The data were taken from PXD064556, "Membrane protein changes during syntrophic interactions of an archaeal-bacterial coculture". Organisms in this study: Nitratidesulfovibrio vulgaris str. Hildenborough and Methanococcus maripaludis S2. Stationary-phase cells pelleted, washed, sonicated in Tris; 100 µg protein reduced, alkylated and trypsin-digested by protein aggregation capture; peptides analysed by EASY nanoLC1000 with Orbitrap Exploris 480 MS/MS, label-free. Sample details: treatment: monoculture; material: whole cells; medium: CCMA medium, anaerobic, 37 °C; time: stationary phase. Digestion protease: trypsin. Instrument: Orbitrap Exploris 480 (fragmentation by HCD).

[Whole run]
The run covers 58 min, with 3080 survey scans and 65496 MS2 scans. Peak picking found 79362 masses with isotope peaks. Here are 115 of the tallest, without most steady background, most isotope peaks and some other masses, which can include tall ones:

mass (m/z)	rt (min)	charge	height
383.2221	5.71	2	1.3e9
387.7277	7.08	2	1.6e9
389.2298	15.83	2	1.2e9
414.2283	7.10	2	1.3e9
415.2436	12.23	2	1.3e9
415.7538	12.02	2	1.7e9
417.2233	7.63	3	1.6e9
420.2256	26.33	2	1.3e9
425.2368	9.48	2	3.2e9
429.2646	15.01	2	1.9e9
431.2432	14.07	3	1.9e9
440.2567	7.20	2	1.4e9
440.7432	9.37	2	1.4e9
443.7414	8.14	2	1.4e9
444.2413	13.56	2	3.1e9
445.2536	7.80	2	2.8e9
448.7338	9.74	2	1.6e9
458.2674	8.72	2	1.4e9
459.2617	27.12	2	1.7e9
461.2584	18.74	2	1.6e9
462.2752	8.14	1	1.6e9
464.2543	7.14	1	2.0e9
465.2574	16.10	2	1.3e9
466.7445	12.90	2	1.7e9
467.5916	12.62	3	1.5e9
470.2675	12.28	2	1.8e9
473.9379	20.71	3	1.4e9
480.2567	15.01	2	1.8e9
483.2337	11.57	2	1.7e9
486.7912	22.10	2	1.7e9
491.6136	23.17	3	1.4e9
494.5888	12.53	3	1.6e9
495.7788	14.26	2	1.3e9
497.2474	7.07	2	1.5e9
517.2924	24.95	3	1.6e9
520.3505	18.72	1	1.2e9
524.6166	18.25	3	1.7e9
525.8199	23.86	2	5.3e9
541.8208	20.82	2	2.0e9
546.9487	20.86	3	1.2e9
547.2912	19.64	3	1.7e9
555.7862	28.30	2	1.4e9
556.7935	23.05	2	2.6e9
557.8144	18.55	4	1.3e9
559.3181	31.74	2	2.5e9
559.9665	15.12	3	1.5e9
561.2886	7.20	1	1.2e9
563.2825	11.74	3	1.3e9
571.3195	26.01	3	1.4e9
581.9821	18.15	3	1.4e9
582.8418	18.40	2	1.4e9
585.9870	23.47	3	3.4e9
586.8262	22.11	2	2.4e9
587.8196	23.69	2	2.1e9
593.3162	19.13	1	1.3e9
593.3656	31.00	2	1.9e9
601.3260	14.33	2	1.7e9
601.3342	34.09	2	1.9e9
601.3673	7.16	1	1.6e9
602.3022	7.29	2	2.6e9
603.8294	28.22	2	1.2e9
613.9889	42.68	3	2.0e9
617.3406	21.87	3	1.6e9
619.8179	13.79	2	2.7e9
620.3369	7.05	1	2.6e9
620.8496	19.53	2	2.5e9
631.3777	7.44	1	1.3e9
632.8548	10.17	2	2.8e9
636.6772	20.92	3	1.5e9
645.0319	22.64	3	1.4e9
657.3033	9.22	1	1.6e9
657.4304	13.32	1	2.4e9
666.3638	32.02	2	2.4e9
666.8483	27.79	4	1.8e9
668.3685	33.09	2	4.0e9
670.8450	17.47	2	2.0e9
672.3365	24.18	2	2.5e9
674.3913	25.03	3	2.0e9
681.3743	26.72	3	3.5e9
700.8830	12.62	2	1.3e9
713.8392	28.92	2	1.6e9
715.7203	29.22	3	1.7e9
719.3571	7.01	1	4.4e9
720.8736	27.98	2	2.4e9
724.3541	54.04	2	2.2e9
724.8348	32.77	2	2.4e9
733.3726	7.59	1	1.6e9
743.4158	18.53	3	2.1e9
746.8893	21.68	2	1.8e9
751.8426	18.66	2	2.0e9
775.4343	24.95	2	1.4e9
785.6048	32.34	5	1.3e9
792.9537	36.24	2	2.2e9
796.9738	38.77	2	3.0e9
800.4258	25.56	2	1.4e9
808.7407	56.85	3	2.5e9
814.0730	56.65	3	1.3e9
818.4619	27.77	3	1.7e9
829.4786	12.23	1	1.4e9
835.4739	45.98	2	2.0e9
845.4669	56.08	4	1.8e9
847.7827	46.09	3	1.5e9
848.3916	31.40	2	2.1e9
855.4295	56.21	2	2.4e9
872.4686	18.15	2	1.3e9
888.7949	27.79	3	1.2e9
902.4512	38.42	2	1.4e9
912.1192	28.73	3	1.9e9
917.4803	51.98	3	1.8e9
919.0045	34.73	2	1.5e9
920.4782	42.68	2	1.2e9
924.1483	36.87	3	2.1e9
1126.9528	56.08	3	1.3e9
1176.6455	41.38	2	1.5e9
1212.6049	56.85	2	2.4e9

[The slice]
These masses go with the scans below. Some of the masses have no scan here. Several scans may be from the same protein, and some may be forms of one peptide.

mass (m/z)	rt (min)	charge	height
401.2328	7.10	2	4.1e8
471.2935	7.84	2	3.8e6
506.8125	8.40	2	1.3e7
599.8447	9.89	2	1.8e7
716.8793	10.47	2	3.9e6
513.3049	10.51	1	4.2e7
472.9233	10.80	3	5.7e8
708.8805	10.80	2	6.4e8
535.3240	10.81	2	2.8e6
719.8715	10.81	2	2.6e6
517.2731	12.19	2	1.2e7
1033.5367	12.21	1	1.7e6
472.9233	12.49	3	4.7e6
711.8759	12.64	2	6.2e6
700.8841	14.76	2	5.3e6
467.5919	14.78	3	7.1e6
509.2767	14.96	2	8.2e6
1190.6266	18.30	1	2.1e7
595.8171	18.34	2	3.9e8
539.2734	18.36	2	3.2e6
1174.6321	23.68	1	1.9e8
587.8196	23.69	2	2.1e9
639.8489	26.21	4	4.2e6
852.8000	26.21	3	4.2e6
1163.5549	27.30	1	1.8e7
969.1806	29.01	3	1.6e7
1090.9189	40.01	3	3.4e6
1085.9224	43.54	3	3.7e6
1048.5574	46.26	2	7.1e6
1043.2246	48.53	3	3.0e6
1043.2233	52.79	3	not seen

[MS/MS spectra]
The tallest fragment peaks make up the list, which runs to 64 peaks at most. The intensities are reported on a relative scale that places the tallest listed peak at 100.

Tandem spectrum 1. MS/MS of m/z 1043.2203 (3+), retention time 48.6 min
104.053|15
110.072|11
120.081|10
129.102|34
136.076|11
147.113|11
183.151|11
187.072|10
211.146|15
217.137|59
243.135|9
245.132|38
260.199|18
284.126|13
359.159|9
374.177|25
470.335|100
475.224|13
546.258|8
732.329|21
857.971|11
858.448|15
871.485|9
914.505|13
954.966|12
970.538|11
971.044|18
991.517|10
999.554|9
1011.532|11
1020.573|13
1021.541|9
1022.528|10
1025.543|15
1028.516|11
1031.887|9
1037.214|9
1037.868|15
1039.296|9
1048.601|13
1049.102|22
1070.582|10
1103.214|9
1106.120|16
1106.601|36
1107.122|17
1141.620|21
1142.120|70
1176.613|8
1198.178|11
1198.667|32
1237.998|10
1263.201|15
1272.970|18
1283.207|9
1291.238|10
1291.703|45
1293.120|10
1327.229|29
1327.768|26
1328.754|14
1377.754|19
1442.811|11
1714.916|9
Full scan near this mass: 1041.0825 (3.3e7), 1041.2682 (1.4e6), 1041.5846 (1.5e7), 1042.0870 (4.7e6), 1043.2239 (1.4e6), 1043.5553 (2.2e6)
Ranking:
1. MLETAGEIADGVLINASN(+0.98)PKDFEAAVPLIK: 70%
2. MLETAGEIADGVLIN(+0.98)ASNPKDFEAAVPLIK: 15%
3. another sequence or form: 15%
The fragments leave the site open.
Peak assignments, assuming the first: 470.335 = y4, 1142.120 = y22++, 217.137 = a2, 1291.703 = y25++, 245.132 = b2, 1106.601 = y21++, 129.102 = y1-H2O, 1198.667 = y23++, 1327.229 = y26++, 1327.768 = y12, 374.177 = b3, 1049.102 = y20++, 732.329 = b7, 1377.754 = y27++, 971.044 = y18++, 260.199 = y2, 1263.201 = y24++, 211.146 = internal PL, 104.053 = Imm-M, 475.224 = b4, 1020.573 = y19++, 914.505 = y17++, 147.113 = y1, 857.971 = y16++, 183.151 = internal PL-CO, 1442.811 = y13, 187.072 = internal GE, 120.081 = Imm-F, 243.135 = internal LE, 1714.916 = y16, 359.159 = internal ETAG, 1037.214 = prec-H2O+++, 1283.207 = y25-NH3++, 546.258 = b5

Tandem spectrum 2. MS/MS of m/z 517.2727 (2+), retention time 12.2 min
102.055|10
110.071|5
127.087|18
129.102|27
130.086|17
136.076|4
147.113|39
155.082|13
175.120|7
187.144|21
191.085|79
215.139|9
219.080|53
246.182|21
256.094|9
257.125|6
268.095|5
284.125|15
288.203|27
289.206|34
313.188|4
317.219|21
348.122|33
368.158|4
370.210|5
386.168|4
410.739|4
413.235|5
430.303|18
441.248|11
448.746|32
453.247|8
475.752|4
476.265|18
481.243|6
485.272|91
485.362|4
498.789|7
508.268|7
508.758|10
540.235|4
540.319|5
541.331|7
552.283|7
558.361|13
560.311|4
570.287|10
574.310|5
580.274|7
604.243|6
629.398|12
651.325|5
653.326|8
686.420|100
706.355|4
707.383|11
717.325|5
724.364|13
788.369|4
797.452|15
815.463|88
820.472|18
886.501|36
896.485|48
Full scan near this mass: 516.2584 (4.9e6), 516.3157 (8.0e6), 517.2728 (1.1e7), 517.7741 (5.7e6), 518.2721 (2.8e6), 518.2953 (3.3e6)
Ranking:
1. M(+15.99)AEGAQLAVK: 99%
Peak assignments: 686.420 = y7, 485.272 = prec-CH4SO++, 815.463 = y8, 191.085 = a2, 219.080 = b2, 147.113 = y1, 886.501 = y9, 348.122 = b3, 129.102 = y1-H2O, 317.219 = y3, 246.182 = y2, 430.303 = y4, 130.086 = y1-NH3, 284.125 = b3-CH4SO, 797.452 = y8-H2O, 724.364 = b8-CH4SO, 155.082 = b2-CH4SO, 558.361 = y5, 629.398 = y6, 508.758 = prec-NH3++, 102.055 = Imm-E, 653.326 = b7-CH4SO, 508.268 = prec-H2O++, 541.331 = y5-NH3, 604.243 = b6, 257.125 = internal GAQ, 717.325 = b7, 370.210 = internal GAQL, 386.168 = internal EGAQ, 788.369 = b8, 313.188 = internal AQL

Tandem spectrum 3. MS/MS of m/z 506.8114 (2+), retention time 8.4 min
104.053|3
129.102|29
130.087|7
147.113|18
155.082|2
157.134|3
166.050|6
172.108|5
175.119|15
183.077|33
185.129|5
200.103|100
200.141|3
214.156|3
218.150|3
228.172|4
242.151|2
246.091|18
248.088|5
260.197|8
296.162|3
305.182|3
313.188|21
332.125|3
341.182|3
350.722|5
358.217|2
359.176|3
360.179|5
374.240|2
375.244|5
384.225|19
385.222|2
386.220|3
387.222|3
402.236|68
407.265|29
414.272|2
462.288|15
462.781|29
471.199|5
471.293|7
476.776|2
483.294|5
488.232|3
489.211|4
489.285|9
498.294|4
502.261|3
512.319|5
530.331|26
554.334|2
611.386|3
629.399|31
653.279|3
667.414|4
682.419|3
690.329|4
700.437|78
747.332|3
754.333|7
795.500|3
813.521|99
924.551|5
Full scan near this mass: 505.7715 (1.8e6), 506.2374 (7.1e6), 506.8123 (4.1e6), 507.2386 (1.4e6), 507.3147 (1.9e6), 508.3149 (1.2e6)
Ranking:
1. AQLAVKPSAK: 99%
Peak assignments: 200.103 = b2, 813.521 = y8, 700.437 = y7, 402.236 = y4, 183.077 = b2-NH3, 629.399 = y6, 407.265 = y8++, 129.102 = y1-H2O, 462.781 = y9-NH3++, 530.331 = y5, 313.188 = b3, 384.225 = b4, 147.113 = y1, 462.288 = y9-H2O++, 471.293 = y9++, 130.087 = y1-NH3, 483.294 = b5, 924.551 = y9-NH3, 172.108 = a2, 512.319 = y5-H2O, 185.129 = internal LA, 350.722 = y7++, 228.172 = internal VK, 498.294 = prec-NH3++, 611.386 = b6, 157.134 = internal LA-CO, 305.182 = y3, 682.419 = y7-H2O, 200.141 = y2-H2O, 296.162 = b3-NH3, 218.150 = y2, 214.156 = internal QL-CO, 242.151 = internal QL

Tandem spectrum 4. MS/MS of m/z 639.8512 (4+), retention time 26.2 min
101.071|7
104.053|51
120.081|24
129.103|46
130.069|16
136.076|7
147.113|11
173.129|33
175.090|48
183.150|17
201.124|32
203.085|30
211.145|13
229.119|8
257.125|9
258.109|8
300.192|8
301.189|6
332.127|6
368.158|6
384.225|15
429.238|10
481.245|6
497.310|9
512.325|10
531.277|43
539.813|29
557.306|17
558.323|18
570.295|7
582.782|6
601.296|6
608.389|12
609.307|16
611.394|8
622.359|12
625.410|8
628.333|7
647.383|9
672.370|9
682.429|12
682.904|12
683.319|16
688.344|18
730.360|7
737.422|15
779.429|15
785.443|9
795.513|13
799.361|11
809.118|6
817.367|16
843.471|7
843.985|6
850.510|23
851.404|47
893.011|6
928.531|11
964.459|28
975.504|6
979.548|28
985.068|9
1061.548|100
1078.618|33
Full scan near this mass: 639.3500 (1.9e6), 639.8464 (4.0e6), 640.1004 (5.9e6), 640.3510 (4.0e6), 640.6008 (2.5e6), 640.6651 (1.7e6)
Ranking:
1. MAEGAQLAVKPSAKIPIYMGAQGPK: 99%
Peak assignments: 1061.548 = y10, 104.053 = Imm-M, 175.090 = a2, 851.404 = y8, 129.103 = y1-H2O, 531.277 = y10++, 203.085 = b2, 688.344 = y7, 183.150 = internal IP-CO, 557.306 = y6, 683.319 = b7-H2O, 779.429 = y15++, 384.225 = internal AQLA, 211.145 = internal IP, 147.113 = y1, 928.531 = y18++, 429.238 = y4, 985.068 = y19++, 257.125 = internal GAQ, 785.443 = y23+++, 497.310 = internal PSAKI, 258.109 = internal AEG, 101.071 = Imm-Q, 843.471 = y16++, 136.076 = Imm-Y, 301.189 = y3, 332.127 = b3, 809.118 = y24+++, 893.011 = y17++

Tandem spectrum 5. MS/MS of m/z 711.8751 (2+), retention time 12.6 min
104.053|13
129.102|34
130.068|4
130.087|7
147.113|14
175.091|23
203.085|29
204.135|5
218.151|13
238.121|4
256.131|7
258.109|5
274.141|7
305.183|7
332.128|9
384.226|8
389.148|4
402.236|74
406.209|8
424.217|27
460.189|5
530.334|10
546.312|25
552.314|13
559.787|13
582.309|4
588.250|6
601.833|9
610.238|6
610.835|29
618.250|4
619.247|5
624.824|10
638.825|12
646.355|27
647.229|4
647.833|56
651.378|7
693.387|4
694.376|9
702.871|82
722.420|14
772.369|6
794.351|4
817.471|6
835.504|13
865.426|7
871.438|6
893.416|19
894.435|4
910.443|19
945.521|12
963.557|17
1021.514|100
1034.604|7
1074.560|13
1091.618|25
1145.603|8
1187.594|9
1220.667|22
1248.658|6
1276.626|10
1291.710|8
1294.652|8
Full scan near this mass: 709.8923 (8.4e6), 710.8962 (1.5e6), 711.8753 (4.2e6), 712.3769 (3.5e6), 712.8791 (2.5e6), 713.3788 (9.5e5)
Ranking: none found

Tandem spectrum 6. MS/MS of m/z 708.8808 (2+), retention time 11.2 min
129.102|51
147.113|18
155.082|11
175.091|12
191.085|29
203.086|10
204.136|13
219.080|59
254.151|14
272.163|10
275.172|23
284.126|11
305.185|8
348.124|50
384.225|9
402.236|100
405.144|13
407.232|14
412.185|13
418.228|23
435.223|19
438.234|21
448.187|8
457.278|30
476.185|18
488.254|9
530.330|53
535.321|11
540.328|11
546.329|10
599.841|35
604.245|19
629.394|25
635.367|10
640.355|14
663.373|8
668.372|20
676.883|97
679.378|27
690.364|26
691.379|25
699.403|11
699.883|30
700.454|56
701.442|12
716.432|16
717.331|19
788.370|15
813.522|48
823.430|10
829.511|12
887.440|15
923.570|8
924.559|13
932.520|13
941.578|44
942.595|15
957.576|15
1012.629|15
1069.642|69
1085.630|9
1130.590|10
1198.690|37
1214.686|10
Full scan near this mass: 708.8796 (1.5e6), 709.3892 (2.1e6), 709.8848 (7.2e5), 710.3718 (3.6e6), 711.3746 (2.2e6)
Relative to scan 2, this peptide measures about 383.22 Da heavier. The peaks in common include that scan's b2, b3, b6, b7, b8 and y1. Moved by the same mass: that scan's y2 to 629.394 (y6 here), y4 to 813.522 (y8 here), y5 to 941.578 (y9 here), y6 to 1012.629 (y10 here), y7 to 1069.642 (y11 here).
Ranking:
1. M(+15.99)AEGAQLAVKPSAK: 99%
Peak assignments: 402.236 = y4, 676.883 = prec-CH4SO++, 1069.642 = y11, 219.080 = b2, 530.330 = y5, 129.102 = y1-H2O, 348.124 = b3, 813.522 = y8, 941.578 = y9, 1198.690 = y12, 599.841 = y12++, 699.883 = prec-H2O++, 191.085 = a2, 629.394 = y6, 604.245 = b6, 717.331 = b7, 147.113 = y1, 476.185 = b5, 788.370 = b8, 1012.629 = y10, 887.440 = b9, 405.144 = b4, 924.559 = y9-NH3, 412.185 = b5-CH4SO, 284.126 = b3-CH4SO, 535.321 = y11++, 155.082 = b2-CH4SO, 823.430 = b9-CH4SO, 635.367 = y13++, 384.225 = y4-H2O, 448.187 = a5, 923.570 = y9-H2O, 305.185 = y3

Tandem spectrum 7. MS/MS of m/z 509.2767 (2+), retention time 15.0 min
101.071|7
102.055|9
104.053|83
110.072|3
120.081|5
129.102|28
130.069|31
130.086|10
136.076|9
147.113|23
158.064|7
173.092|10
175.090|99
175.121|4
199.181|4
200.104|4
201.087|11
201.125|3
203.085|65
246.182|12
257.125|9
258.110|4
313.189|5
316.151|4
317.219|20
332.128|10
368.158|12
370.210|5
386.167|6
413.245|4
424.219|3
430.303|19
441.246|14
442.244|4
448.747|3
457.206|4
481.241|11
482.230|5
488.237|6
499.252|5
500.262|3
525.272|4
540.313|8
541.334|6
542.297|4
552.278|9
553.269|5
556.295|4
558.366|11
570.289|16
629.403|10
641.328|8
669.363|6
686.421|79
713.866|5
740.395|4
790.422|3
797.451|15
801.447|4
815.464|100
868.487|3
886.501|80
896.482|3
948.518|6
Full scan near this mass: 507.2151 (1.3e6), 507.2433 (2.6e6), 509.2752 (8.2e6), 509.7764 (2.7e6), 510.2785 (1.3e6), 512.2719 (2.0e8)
Relative to scan 2, this peptide measures about 15.99 Da lighter. The peaks in common include that scan's y2, y3, y4, y5, y6, y7, y8 and y9. Moved by the same mass: that scan's b2 to 203.085, b3 to 332.128.
Ranking:
1. MAEGAQLAVK: 99%
Peak assignments: 815.464 = y8, 175.090 = a2, 104.053 = Imm-M, 886.501 = y9, 686.421 = y7, 203.085 = b2, 129.102 = y1-H2O, 147.113 = y1, 317.219 = y3, 430.303 = y4, 797.451 = y8-H2O, 246.182 = y2, 201.087 = internal AE, 558.366 = y5, 332.128 = b3, 629.403 = y6, 130.086 = y1-NH3, 173.092 = internal AE-CO, 257.125 = internal GAQ, 102.055 = Imm-E, 101.071 = Imm-Q, 541.334 = y5-NH3, 386.167 = internal EGAQ, 313.189 = internal AQL, 370.210 = internal GAQL, 258.110 = internal AEG, 200.104 = internal AQ, 868.487 = y9-H2O

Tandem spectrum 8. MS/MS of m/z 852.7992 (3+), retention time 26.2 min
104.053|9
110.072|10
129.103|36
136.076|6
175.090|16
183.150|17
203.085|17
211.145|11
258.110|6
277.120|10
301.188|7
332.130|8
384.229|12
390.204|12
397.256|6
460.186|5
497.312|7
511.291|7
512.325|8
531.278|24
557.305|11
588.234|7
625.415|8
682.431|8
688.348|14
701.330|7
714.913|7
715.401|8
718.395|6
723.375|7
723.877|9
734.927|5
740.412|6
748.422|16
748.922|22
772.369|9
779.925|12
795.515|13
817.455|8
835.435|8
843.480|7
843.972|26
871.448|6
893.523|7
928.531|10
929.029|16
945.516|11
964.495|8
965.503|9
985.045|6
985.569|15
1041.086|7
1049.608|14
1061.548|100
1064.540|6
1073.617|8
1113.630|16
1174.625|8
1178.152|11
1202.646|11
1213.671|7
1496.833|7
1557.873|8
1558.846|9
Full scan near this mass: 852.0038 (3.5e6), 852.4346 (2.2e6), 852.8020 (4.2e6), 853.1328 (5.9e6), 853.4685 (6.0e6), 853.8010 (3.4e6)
The same neutral mass as scan 4, at another charge and at about the same time. Shared peaks include scan 4's b3, y3, y6, y7, y10, y10++, y16++ and y18++.
Ranking:
1. MAEGAQLAVKPSAKIPIYMGAQGPK: 99%
Peak assignments: 1061.548 = y10, 129.103 = y1-H2O, 531.278 = y10++, 748.922 = b15++ isotope, 203.085 = b2, 175.090 = a2, 929.029 = y18++ isotope, 748.422 = b15++, 688.348 = y7, 557.305 = y6, 928.531 = y18++, 104.053 = Imm-M, 965.503 = y9 isotope, 772.369 = b8, 332.130 = b3, 1174.625 = y11, 964.495 = y9, 497.312 = internal PSAKI, 701.330 = b7, 843.480 = y16++, 301.188 = y3, 258.110 = internal AEG, 871.448 = b9, 136.076 = Imm-Y, 460.186 = b5

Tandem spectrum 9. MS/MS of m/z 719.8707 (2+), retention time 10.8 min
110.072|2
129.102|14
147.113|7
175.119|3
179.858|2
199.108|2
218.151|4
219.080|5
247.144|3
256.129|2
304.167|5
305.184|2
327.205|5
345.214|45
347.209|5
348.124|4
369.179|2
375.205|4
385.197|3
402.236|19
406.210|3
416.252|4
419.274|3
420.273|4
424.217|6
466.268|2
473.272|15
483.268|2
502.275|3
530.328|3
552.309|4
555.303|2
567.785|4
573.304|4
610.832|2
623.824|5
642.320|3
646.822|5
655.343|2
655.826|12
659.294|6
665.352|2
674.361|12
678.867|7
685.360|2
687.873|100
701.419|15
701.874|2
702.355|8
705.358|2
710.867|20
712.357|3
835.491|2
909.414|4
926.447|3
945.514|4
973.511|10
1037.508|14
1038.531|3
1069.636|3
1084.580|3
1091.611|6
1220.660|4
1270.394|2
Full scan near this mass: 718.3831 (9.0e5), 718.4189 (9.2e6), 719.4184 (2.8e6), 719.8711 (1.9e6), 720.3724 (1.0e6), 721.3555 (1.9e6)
Ranking: no peptide assigned

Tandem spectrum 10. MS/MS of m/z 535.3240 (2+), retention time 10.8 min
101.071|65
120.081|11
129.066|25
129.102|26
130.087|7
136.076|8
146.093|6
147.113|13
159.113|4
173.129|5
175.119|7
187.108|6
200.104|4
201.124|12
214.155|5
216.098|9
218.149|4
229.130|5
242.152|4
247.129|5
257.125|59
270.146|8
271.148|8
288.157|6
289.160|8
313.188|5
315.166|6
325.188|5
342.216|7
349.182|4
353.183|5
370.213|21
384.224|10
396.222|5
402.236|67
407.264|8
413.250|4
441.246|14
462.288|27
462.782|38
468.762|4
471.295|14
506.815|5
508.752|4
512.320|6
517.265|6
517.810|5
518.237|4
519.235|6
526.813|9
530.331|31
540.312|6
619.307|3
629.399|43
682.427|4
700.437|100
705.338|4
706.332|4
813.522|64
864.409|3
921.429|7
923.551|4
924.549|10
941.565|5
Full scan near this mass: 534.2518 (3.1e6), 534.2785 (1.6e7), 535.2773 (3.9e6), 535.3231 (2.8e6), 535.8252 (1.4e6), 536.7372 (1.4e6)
Against scan 3, this peptide measures about 57.03 Da heavier. The peaks in common include that scan's y2, y4, y5, y6, y7, y8, y8++ and y9++. Moved by the same mass: that scan's b2 to 257.125 (b3 here), b3 to 370.213 (b4 here), b4 to 441.246 (b5 here), b5 to 540.312 (b6 here).
Ranking:
1. GAQLAVKPSAK: 99%
Peak assignments: 700.437 = y7, 402.236 = y4, 101.071 = a2, 813.522 = y8, 257.125 = b3, 629.399 = y6, 462.782 = y9-NH3++, 530.331 = y5, 462.288 = y9-H2O++, 129.102 = y1-H2O, 129.066 = b2, 370.213 = b4, 471.295 = y9++, 441.246 = b5, 147.113 = y1, 201.124 = y2-NH3, 384.224 = y4-H2O, 924.549 = y9-NH3, 526.813 = prec-NH3++, 407.264 = y8++, 342.216 = a4, 130.087 = y1-NH3, 512.320 = y5-H2O, 288.157 = y3-NH3, 540.312 = b6, 214.155 = internal QL-CO, 506.815 = y10++, 313.188 = internal AQL, 353.183 = b4-NH3, 229.130 = a3, 200.104 = internal AQ, 242.152 = internal QL, 413.250 = a5, 682.427 = y7-H2O, 218.149 = y2

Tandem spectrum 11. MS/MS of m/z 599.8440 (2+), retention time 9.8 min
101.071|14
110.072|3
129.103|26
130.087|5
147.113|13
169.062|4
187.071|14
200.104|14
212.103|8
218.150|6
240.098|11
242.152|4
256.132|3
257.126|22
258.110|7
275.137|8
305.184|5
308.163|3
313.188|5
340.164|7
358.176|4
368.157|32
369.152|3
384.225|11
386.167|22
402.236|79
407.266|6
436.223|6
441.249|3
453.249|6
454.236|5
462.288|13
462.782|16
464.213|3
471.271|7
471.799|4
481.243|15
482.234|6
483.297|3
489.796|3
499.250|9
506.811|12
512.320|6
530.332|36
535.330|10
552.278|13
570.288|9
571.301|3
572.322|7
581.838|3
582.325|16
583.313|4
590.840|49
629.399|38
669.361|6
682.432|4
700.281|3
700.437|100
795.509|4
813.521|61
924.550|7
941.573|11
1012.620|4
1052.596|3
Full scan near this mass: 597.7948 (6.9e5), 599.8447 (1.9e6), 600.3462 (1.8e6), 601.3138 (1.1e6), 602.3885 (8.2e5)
Against scan 10, this peptide measures about 129.04 Da heavier. Recurring here: that scan's y2, y4, y5, y6, y7, y8, y8++ and y10++. Shifted by that mass: that scan's b2 to 258.110 (b3 here), b3 to 386.167 (b4 here), b4 to 499.250 (b5 here), b5 to 570.288 (b6 here), b6 to 669.361 (b7 here).
Ranking:
1. EGAQLAVKPSAK: 99%
Peak assignments: 700.437 = y7, 402.236 = y4, 813.521 = y8, 590.840 = prec-H2O++, 629.399 = y6, 530.332 = y5, 368.157 = b4-H2O, 129.103 = y1-H2O, 386.167 = b4, 257.126 = internal GAQ, 462.782 = y9-NH3++, 481.243 = b5-H2O, 187.071 = b2, 101.071 = Imm-Q, 200.104 = internal AQ, 462.288 = y9-H2O++, 147.113 = y1, 552.278 = b6-H2O, 506.811 = y10++, 384.225 = y4-H2O, 941.573 = y9, 240.098 = b3-H2O, 535.330 = y11++, 570.288 = b6, 499.250 = b5, 258.110 = b3, 924.550 = y9-NH3, 218.150 = y2, 407.266 = y8++, 669.361 = b7, 512.320 = y5-H2O, 130.087 = y1-NH3, 313.188 = internal AQL, 305.184 = y3, 358.176 = a4, 169.062 = b2-H2O, 682.432 = y7-H2O, 795.509 = y8-H2O, 242.152 = internal QL, 1012.620 = y10, 1052.596 = y11-NH3, 256.132 = internal PSA

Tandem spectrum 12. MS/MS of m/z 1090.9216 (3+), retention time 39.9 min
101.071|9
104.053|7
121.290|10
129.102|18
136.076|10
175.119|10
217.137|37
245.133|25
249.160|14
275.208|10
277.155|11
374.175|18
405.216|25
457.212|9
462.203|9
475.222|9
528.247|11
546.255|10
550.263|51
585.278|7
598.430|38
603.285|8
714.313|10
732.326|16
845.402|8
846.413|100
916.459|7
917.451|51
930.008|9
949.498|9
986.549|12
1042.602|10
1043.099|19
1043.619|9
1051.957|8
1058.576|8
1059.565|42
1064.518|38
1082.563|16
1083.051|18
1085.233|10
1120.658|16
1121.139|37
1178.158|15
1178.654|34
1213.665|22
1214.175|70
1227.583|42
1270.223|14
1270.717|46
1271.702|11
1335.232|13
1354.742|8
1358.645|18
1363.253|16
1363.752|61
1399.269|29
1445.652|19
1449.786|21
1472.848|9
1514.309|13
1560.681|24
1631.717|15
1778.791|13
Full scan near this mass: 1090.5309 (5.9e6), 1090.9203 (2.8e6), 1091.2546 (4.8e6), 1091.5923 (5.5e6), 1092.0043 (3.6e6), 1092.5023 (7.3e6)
Ranking:
1. MLETAGEIADGVLINASNP(+15.99)KDFEAAVPLIKK: 30%
2. another sequence or form: 70%
Peak assignments: 598.430 = y5, 217.137 = a2, 1178.654 = y22++ isotope, 245.133 = b2, 1213.665 = y23++, 1043.099 = y19++ isotope, 129.102 = y1-H2O, 374.175 = b3, 1363.253 = y26++, 732.326 = b7, 1120.658 = y21++, 1178.158 = y22++, 1270.223 = y24++, 528.247 = b5-H2O, 1042.602 = y19++, 275.208 = y2, 714.313 = b7-H2O, 1085.233 = prec-NH3+++, 546.255 = b5, 475.222 = b4, 457.212 = b4-H2O, 603.285 = b6, 1354.742 = y26-NH3++, 845.402 = b8, 104.053 = Imm-M, 916.459 = b9, 585.278 = b6-H2O

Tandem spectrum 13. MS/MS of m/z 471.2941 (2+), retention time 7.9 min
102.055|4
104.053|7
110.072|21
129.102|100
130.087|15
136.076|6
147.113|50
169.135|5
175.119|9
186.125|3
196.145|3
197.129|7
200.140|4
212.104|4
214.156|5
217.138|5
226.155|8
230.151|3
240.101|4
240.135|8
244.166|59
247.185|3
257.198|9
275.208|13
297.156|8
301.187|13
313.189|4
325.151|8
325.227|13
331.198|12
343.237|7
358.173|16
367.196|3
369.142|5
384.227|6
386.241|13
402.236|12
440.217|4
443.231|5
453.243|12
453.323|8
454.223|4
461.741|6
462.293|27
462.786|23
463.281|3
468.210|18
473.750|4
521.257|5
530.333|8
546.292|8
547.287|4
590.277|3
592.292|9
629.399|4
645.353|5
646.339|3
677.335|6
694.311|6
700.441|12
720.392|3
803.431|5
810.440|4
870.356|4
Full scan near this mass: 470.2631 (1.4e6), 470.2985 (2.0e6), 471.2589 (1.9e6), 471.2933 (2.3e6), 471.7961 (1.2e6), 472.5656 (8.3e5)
Compared with scan 3, the neutral mass is about 71.03 Da lighter. Recurring here: that scan's y1, y4, y5, y6 and y7. Shifted by that mass: scan 3's b4 to 313.189 (b3 here).
Ranking:
1. QLAVKPSAK: 99%
Peak assignments: 129.102 = y1-H2O, 147.113 = y1, 462.293 = prec-H2O++, 462.786 = prec-NH3++, 130.087 = y1-NH3, 325.227 = internal VKP, 700.441 = y7, 402.236 = y4, 530.333 = y5, 384.227 = y4-H2O, 214.156 = a2, 629.399 = y6, 313.189 = b3, 200.140 = y2-H2O

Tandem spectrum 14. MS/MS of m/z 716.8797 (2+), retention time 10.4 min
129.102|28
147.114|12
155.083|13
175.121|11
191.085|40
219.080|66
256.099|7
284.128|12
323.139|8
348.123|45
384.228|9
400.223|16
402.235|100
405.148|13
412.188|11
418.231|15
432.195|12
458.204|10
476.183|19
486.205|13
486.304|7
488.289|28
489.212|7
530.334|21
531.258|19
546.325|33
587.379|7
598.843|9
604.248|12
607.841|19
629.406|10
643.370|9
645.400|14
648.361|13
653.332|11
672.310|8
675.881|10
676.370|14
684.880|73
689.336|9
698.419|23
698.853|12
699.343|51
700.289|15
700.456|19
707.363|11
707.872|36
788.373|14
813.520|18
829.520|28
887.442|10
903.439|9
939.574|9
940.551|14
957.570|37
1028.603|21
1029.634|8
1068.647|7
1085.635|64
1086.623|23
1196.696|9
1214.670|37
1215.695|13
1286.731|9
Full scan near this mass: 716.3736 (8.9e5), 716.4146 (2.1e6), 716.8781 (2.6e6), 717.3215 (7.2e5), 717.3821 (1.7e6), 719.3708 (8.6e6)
Against scan 6, the neutral mass is about 16.00 Da heavier. Shared peaks include that scan's b2, b3, b4, b5, b6, b8, b9 and y1. Moved by the same mass: scan 6's y4 to 418.231, y5 to 546.325, y6 to 645.400, y8 to 829.520, y9 to 957.570.
Ranking:
1. M(+15.99)AEGAQLAVKP(+15.99)SAK: 65%
2. another sequence or form: 35%
Peak assignments: 684.880 = prec-CH4SO++, 219.080 = b2, 1085.635 = y11, 348.123 = b3, 191.085 = a2, 1214.670 = y12, 957.570 = y9, 707.872 = prec-H2O++, 546.325 = y5, 129.102 = y1-H2O, 829.520 = y8, 698.419 = y7-H2O, 1028.603 = y10, 476.183 = b5, 607.841 = y12++, 400.223 = y4-H2O, 700.289 = b7-NH3, 418.231 = y4, 940.551 = y9-NH3, 788.373 = b8, 645.400 = y6, 405.148 = b4, 155.083 = b2-CH4SO, 147.114 = y1, 604.248 = b6, 284.128 = b3-CH4SO, 653.332 = b7-CH4SO, 887.442 = b9, 598.843 = y12-H2O++, 643.370 = y13++, 939.574 = y9-H2O, 384.228 = internal AQLA

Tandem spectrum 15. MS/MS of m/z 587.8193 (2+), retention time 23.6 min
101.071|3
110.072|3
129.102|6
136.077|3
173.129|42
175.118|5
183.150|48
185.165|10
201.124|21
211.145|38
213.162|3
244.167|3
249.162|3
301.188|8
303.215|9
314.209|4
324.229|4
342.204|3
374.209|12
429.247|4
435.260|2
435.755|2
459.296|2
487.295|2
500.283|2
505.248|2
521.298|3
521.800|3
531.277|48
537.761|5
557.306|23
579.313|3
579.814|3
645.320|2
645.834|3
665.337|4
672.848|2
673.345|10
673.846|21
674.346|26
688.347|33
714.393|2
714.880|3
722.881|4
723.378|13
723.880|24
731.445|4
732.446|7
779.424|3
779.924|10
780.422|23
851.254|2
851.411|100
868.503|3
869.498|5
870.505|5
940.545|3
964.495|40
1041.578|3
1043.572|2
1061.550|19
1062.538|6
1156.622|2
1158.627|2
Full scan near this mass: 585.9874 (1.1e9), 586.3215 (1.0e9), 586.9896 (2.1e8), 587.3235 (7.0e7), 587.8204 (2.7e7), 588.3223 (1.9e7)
Against scan 4, the neutral mass is about 1381.75 Da lighter. Recurring here: scan 4's y3, y4, y6, y7, y8, y10 and y10++.
Ranking:
1. IPIYMGAQGPK: 99%
Peak assignments: 851.411 = y8, 183.150 = a2, 531.277 = y10++, 964.495 = y9, 211.145 = b2, 688.347 = y7, 557.306 = y6, 1061.550 = y10, 374.209 = internal PIY, 301.188 = y3, 129.102 = y1-H2O, 429.247 = y4, 324.229 = b3, 136.077 = Imm-Y, 101.071 = Imm-Q, 244.167 = y2, 487.295 = b4, 500.283 = y5, 505.248 = internal PIYM, 459.296 = a4

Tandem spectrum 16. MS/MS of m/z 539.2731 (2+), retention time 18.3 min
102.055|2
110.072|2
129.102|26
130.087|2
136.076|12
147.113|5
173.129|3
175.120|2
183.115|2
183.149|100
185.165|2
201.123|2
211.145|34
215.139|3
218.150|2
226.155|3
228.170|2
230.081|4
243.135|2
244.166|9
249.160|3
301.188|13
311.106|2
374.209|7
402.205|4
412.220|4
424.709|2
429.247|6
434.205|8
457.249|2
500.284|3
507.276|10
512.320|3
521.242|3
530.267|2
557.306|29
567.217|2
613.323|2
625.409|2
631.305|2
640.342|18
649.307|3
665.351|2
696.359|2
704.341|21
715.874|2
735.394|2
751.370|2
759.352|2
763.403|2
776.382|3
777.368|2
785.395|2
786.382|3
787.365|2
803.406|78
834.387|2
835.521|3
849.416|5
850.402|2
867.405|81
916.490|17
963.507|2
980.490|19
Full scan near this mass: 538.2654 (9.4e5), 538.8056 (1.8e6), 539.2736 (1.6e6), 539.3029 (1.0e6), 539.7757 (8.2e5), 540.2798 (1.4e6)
Compared with scan 15, this peptide measures about 97.09 Da lighter. Recurring here: that scan's y2, y3, y4, y5 and y6. Moved by the same mass: that scan's y9 to 867.405 (y8 here).
Ranking:
1. PIYM(+15.99)GAQGPK: 99%
Peak assignments: 183.149 = a2, 867.405 = y8, 803.406 = y8-CH4SO, 211.145 = b2, 557.306 = y6, 129.102 = y1-H2O, 704.341 = y7, 980.490 = y9, 640.342 = y7-CH4SO, 916.490 = y9-CH4SO, 301.188 = y3, 136.076 = Imm-Y, 507.276 = prec-CH4SO++, 244.166 = y2, 434.205 = y8++, 374.209 = b3, 429.247 = y4, 147.113 = y1, 412.220 = y4-NH3, 402.205 = y8-CH4SO++, 226.155 = y2-H2O, 649.307 = b6, 500.284 = y5, 521.242 = b4, 777.368 = b7, 311.106 = internal YM(+15.99), 130.087 = y1-NH3, 834.387 = b8, 530.267 = prec-H2O++, 759.352 = b7-H2O, 457.249 = b4-CH4SO

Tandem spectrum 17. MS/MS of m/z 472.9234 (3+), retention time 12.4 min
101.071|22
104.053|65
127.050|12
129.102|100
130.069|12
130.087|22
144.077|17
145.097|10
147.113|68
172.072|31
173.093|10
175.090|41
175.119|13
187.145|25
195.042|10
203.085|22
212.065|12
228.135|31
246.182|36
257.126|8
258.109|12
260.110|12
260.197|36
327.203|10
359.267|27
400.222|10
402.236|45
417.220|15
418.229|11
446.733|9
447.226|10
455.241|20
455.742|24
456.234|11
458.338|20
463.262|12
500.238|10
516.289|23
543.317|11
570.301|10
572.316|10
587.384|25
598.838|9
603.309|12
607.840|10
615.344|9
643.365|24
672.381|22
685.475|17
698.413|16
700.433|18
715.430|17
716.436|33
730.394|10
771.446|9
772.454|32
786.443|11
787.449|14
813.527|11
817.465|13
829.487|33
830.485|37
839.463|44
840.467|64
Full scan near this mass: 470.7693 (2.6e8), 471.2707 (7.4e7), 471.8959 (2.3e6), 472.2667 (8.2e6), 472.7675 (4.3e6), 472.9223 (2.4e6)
Ranking:
1. MAEGAQLAVKP(+15.99)SAK: 25%
2. another sequence or form: 75%
Peak assignments: 129.102 = y1-H2O, 147.113 = y1, 104.053 = Imm-M, 175.090 = a2, 716.436 = y7, 643.365 = y13++, 130.087 = y1-NH3, 101.071 = Imm-Q, 203.085 = b2, 698.413 = y7-H2O, 258.109 = internal AEG, 543.317 = y11++, 418.229 = y4, 400.222 = y4-H2O, 607.840 = y12++, 598.838 = y12-H2O++, 257.126 = internal GAQ

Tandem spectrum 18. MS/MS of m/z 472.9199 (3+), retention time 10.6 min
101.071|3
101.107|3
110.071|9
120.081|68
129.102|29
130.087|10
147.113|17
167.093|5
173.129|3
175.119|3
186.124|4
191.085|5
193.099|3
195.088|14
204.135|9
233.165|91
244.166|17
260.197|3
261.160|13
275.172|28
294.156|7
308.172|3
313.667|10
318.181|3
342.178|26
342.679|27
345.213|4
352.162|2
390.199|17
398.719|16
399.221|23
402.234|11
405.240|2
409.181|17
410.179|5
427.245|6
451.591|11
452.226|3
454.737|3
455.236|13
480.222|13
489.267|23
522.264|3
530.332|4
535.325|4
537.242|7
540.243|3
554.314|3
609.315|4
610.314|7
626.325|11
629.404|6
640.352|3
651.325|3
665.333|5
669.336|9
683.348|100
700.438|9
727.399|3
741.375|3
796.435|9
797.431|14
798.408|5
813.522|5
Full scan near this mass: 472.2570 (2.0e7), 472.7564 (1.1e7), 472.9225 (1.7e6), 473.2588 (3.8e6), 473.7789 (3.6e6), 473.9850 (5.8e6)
Same neutral mass as scan 6, in a different charge state. The peaks in common include that scan's y1, y4, y5, y6, y8 and y11++.
Ranking:
1. M(+15.99)AEGAQLAVKPSAK: 90%
Peak assignments: 129.102 = y1-H2O, 147.113 = y1, 402.234 = y4, 451.591 = prec-CH4SO+++, 130.087 = y1-NH3, 700.438 = y7, 629.404 = y6, 191.085 = a2, 813.522 = y8, 530.332 = y5, 535.325 = y11++, 101.107 = Imm-K, 540.243 = b6-CH4SO, 101.071 = Imm-Q

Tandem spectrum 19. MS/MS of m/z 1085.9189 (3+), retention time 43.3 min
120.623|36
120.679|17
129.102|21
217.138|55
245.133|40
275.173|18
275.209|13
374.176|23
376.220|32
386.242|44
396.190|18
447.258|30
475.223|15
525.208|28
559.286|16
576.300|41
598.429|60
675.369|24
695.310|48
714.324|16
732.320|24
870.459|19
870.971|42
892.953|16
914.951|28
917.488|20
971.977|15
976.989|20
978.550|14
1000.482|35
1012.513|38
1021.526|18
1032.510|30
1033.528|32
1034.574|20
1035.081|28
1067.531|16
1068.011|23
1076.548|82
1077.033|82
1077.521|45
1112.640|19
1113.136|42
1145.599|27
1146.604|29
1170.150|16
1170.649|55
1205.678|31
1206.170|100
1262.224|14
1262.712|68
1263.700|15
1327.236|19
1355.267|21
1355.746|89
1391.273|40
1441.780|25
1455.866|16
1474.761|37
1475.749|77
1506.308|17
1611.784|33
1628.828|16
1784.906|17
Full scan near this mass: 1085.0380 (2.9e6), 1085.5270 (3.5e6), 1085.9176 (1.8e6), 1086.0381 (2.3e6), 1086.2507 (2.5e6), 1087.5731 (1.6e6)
Ranking:
1. MLETAGEIADGVLIN(+0.98)ASNPKDFEAAVPLIKK: 55%
2. MLETAGEIADGVLINASN(+0.98)PKDFEAAVPLIKK: 30%
3. another sequence or form: 15%
The fragments leave the site open.
Peak assignments, assuming the first: 1206.170 = y23++, 1355.746 = y26++, 1262.712 = y24++, 598.429 = y5, 217.138 = a2, 1170.649 = y22++, 1113.136 = y21++, 1391.273 = y27++, 245.133 = b2, 1035.081 = y19++, 1441.780 = y28++, 732.320 = b7, 374.176 = b3, 129.102 = y1-H2O, 1327.236 = y25++, 1506.308 = y29++, 714.324 = b7-H2O, 1455.866 = y13, 475.223 = b4, 978.550 = y18++, 275.209 = y2

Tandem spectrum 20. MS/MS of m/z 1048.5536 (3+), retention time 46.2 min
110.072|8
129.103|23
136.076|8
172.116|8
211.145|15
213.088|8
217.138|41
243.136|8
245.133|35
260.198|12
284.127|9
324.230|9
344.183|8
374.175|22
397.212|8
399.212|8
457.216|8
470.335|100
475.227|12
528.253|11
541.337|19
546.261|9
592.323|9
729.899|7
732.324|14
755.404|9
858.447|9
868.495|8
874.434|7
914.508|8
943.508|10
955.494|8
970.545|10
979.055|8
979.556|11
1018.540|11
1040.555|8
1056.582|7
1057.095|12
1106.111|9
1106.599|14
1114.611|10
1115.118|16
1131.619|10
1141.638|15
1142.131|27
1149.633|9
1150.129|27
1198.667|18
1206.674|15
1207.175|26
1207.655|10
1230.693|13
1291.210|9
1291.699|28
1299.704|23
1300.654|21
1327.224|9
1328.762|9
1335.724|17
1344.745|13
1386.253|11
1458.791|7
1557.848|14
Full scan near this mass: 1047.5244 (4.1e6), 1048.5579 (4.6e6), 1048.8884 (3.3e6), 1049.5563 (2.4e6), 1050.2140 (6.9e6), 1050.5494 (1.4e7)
Ranking:
1. MLETAGEIADGVLINASN(+0.98)P(+15.99)KDFEAAVPLIK: 90%
Peak assignments: 470.335 = y4, 217.138 = a2, 245.133 = b2, 1150.129 = y22++, 1207.175 = y23++ isotope, 1299.704 = y25++, 129.103 = y1-H2O, 374.175 = b3, 1300.654 = b13, 1115.118 = y21++ isotope, 1206.674 = y23++, 211.145 = internal PL, 732.324 = b7, 1230.693 = y11, 1057.095 = y20++, 475.227 = b4, 260.198 = y2, 979.556 = y18++ isotope, 528.253 = b5-H2O, 970.545 = y9-NH3, 1114.611 = y21++, 546.261 = b5, 324.230 = internal PLI, 243.136 = internal LE, 979.055 = y18++, 344.183 = internal LET, 457.216 = b4-H2O, 1458.791 = y13, 729.899 = y13++

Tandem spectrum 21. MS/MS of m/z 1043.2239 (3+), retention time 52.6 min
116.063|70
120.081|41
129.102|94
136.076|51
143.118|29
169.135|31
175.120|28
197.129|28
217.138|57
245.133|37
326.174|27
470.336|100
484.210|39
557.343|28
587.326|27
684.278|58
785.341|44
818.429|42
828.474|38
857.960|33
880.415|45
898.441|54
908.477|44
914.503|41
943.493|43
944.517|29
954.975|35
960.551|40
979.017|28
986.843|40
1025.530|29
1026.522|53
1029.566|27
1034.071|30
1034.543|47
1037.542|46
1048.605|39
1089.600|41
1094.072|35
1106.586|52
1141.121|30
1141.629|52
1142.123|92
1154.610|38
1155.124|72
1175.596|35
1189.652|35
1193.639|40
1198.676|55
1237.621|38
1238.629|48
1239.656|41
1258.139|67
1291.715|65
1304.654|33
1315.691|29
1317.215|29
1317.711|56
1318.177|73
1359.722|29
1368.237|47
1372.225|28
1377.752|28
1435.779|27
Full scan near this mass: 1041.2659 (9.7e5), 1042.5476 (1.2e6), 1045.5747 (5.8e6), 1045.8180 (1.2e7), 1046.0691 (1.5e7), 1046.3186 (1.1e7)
Ranking:
1. MLETAGEIADGVLIN(+0.98)ASNPKDFEAAVPLIK: 50%
2. MLETAGEIADGVLINASN(+0.98)PKDFEAAVPLIK: 30%
3. another sequence or form: 20%
The fragments leave the site open.
Peak assignments, assuming the first: 470.336 = y4, 129.102 = y1-H2O, 1142.123 = y22++, 217.138 = a2, 1198.676 = y23++, 898.441 = b9-H2O, 1037.542 = prec-NH3+++, 120.081 = Imm-F, 914.503 = y17++, 245.133 = b2, 1189.652 = y23-H2O++, 857.960 = y16++, 1377.752 = y27++

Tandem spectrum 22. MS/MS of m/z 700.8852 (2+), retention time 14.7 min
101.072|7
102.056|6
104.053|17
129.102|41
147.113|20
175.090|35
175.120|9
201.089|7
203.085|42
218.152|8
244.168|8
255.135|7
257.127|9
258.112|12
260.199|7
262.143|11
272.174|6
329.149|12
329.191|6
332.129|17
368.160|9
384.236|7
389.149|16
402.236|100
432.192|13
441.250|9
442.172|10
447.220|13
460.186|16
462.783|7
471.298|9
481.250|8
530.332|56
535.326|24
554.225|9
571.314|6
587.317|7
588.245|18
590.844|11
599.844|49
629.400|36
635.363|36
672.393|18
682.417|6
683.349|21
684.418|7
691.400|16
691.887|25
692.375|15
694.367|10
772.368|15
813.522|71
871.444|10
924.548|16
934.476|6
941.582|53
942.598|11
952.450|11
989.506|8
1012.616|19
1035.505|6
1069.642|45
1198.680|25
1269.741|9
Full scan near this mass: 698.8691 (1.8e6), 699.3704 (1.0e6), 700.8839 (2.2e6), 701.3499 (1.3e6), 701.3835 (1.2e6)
Against scan 18, this peptide measures about 15.98 Da lighter. Shared peaks include that scan's y1, y4, y5, y6, y8 and y11++.
Ranking:
1. MAEGAQLAVKPSAK: 99%
Peak assignments: 402.236 = y4, 813.522 = y8, 530.332 = y5, 941.582 = y9, 599.844 = y12++, 1069.642 = y11, 203.085 = b2, 129.102 = y1-H2O, 629.400 = y6, 635.363 = y13++, 175.090 = a2, 691.887 = prec-H2O++, 1198.680 = y12, 535.326 = y11++, 147.113 = y1, 1012.616 = y10, 588.245 = b6, 104.053 = Imm-M, 332.129 = b3, 924.548 = y9-NH3, 389.149 = b4, 460.186 = b5, 772.368 = b8, 692.375 = prec-NH3++, 432.192 = a5, 329.149 = internal AEGA, 258.112 = internal AEG, 590.844 = y12-H2O++, 871.444 = b9, 442.172 = b5-H2O, 257.127 = internal GAQ, 471.298 = y9++, 218.152 = y2, 201.089 = internal AE, 462.783 = y9-NH3++, 101.072 = Imm-Q, 682.417 = y7-H2O, 102.056 = Imm-E

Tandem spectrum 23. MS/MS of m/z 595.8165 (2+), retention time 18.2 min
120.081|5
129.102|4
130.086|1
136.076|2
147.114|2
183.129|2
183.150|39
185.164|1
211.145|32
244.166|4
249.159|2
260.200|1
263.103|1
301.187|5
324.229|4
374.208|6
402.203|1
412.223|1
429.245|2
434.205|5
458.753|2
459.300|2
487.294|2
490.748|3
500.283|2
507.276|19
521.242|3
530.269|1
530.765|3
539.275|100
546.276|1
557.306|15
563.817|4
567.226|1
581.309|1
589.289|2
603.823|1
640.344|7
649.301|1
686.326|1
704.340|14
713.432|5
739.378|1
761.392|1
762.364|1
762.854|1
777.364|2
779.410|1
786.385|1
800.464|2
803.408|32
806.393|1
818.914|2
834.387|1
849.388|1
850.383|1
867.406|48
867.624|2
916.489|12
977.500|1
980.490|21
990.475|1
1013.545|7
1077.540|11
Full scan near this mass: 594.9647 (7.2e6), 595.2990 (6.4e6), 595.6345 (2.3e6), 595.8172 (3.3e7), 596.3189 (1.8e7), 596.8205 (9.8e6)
Compared with scan 15, the neutral mass is about 15.99 Da heavier. Recurring here: that scan's b2, b3, b4, y2, y3, y4, y5 and y6. Moved by the same mass, divided by the ion's charge: scan 15's y7 to 704.340, y8 to 867.406, y9 to 980.490, y10 to 1077.540, y10++ to 539.275.
Ranking:
1. IPIYM(+15.99)GAQGPK: 99%
Peak assignments: 539.275 = y10++, 867.406 = y8, 183.150 = a2, 803.408 = y8-CH4SO, 211.145 = b2, 980.490 = y9, 507.276 = y10-CH4SO++, 557.306 = y6, 704.340 = y7, 916.489 = y9-CH4SO, 1077.540 = y10, 640.344 = y7-CH4SO, 1013.545 = y10-CH4SO, 374.208 = internal PIY, 301.187 = y3, 434.205 = y8++, 563.817 = prec-CH4SO++, 129.102 = y1-H2O, 244.166 = y2, 324.229 = b3, 521.242 = internal PIYM(+15.99), 530.765 = y10-NH3++, 490.748 = y9++, 429.245 = y4, 147.114 = y1, 500.283 = y5, 459.300 = a4, 487.294 = b4, 458.753 = y9-CH4SO++, 136.076 = Imm-Y, 412.223 = y4-NH3, 130.086 = y1-NH3, 850.383 = y8-NH3, 649.301 = internal PIYM(+15.99)GA

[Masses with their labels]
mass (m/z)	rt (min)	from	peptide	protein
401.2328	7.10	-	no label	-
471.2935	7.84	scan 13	QLAVKPSAK	mer
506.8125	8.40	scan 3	AQLAVKPSAK	mer
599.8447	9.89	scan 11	EGAQLAVKPSAK	mer
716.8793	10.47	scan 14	M(+15.99)AEGAQLAVKP(+15.99)SAK (uncertain)	mer, if the peptide is right
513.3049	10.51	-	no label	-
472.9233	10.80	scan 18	M(+15.99)AEGAQLAVKPSAK	mer
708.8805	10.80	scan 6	M(+15.99)AEGAQLAVKPSAK	mer
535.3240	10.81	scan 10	GAQLAVKPSAK	mer
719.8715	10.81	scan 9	no label	-
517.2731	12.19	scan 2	M(+15.99)AEGAQLAVK	mer
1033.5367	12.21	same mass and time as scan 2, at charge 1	M(+15.99)AEGAQLAVK	mer
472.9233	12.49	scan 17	MAEGAQLAVKP(+15.99)SAK (only a guess)	mer, if the peptide is right
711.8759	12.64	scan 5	no label	-
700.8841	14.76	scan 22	MAEGAQLAVKPSAK	mer
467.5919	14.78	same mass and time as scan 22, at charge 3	MAEGAQLAVKPSAK	mer
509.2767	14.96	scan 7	MAEGAQLAVK	mer
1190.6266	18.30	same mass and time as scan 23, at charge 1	IPIYM(+15.99)GAQGPK	mer
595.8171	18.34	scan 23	IPIYM(+15.99)GAQGPK	mer
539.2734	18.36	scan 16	PIYM(+15.99)GAQGPK	mer
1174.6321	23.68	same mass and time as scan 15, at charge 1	IPIYMGAQGPK	mer
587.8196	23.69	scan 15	IPIYMGAQGPK	mer
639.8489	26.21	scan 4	MAEGAQLAVKPSAKIPIYMGAQGPK	mer
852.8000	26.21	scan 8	MAEGAQLAVKPSAKIPIYMGAQGPK	mer
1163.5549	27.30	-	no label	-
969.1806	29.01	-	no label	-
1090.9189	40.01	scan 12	MLETAGEIADGVLINASNP(+15.99)KDFEAAVPLIKK (only a guess)	mer, if the peptide is right
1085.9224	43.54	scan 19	MLETAGEIADGVLIN(+0.98)ASNPKDFEAAVPLIKK (site uncertain)	mer
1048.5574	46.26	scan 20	MLETAGEIADGVLINASN(+0.98)P(+15.99)KDFEAAVPLIK	mer
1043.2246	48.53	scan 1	MLETAGEIADGVLINASN(+0.98)PKDFEAAVPLIK (site uncertain)	mer
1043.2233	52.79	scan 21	MLETAGEIADGVLIN(+0.98)ASNPKDFEAAVPLIK (only a guess)	mer, if the peptide is right

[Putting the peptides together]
- Scans 1, 2, 3, 4, 6, 7, 8, 10, 11, 13, 15, 16, 18, 19, 20, 22 and 23: 11 peptides of 5,10-methylenetetrahydromethanopterin reductase (mer, Q6M159). These scans cover residues 130-185 of its 320 residues. Scans 12, 14, 17 and 21 may belong here too.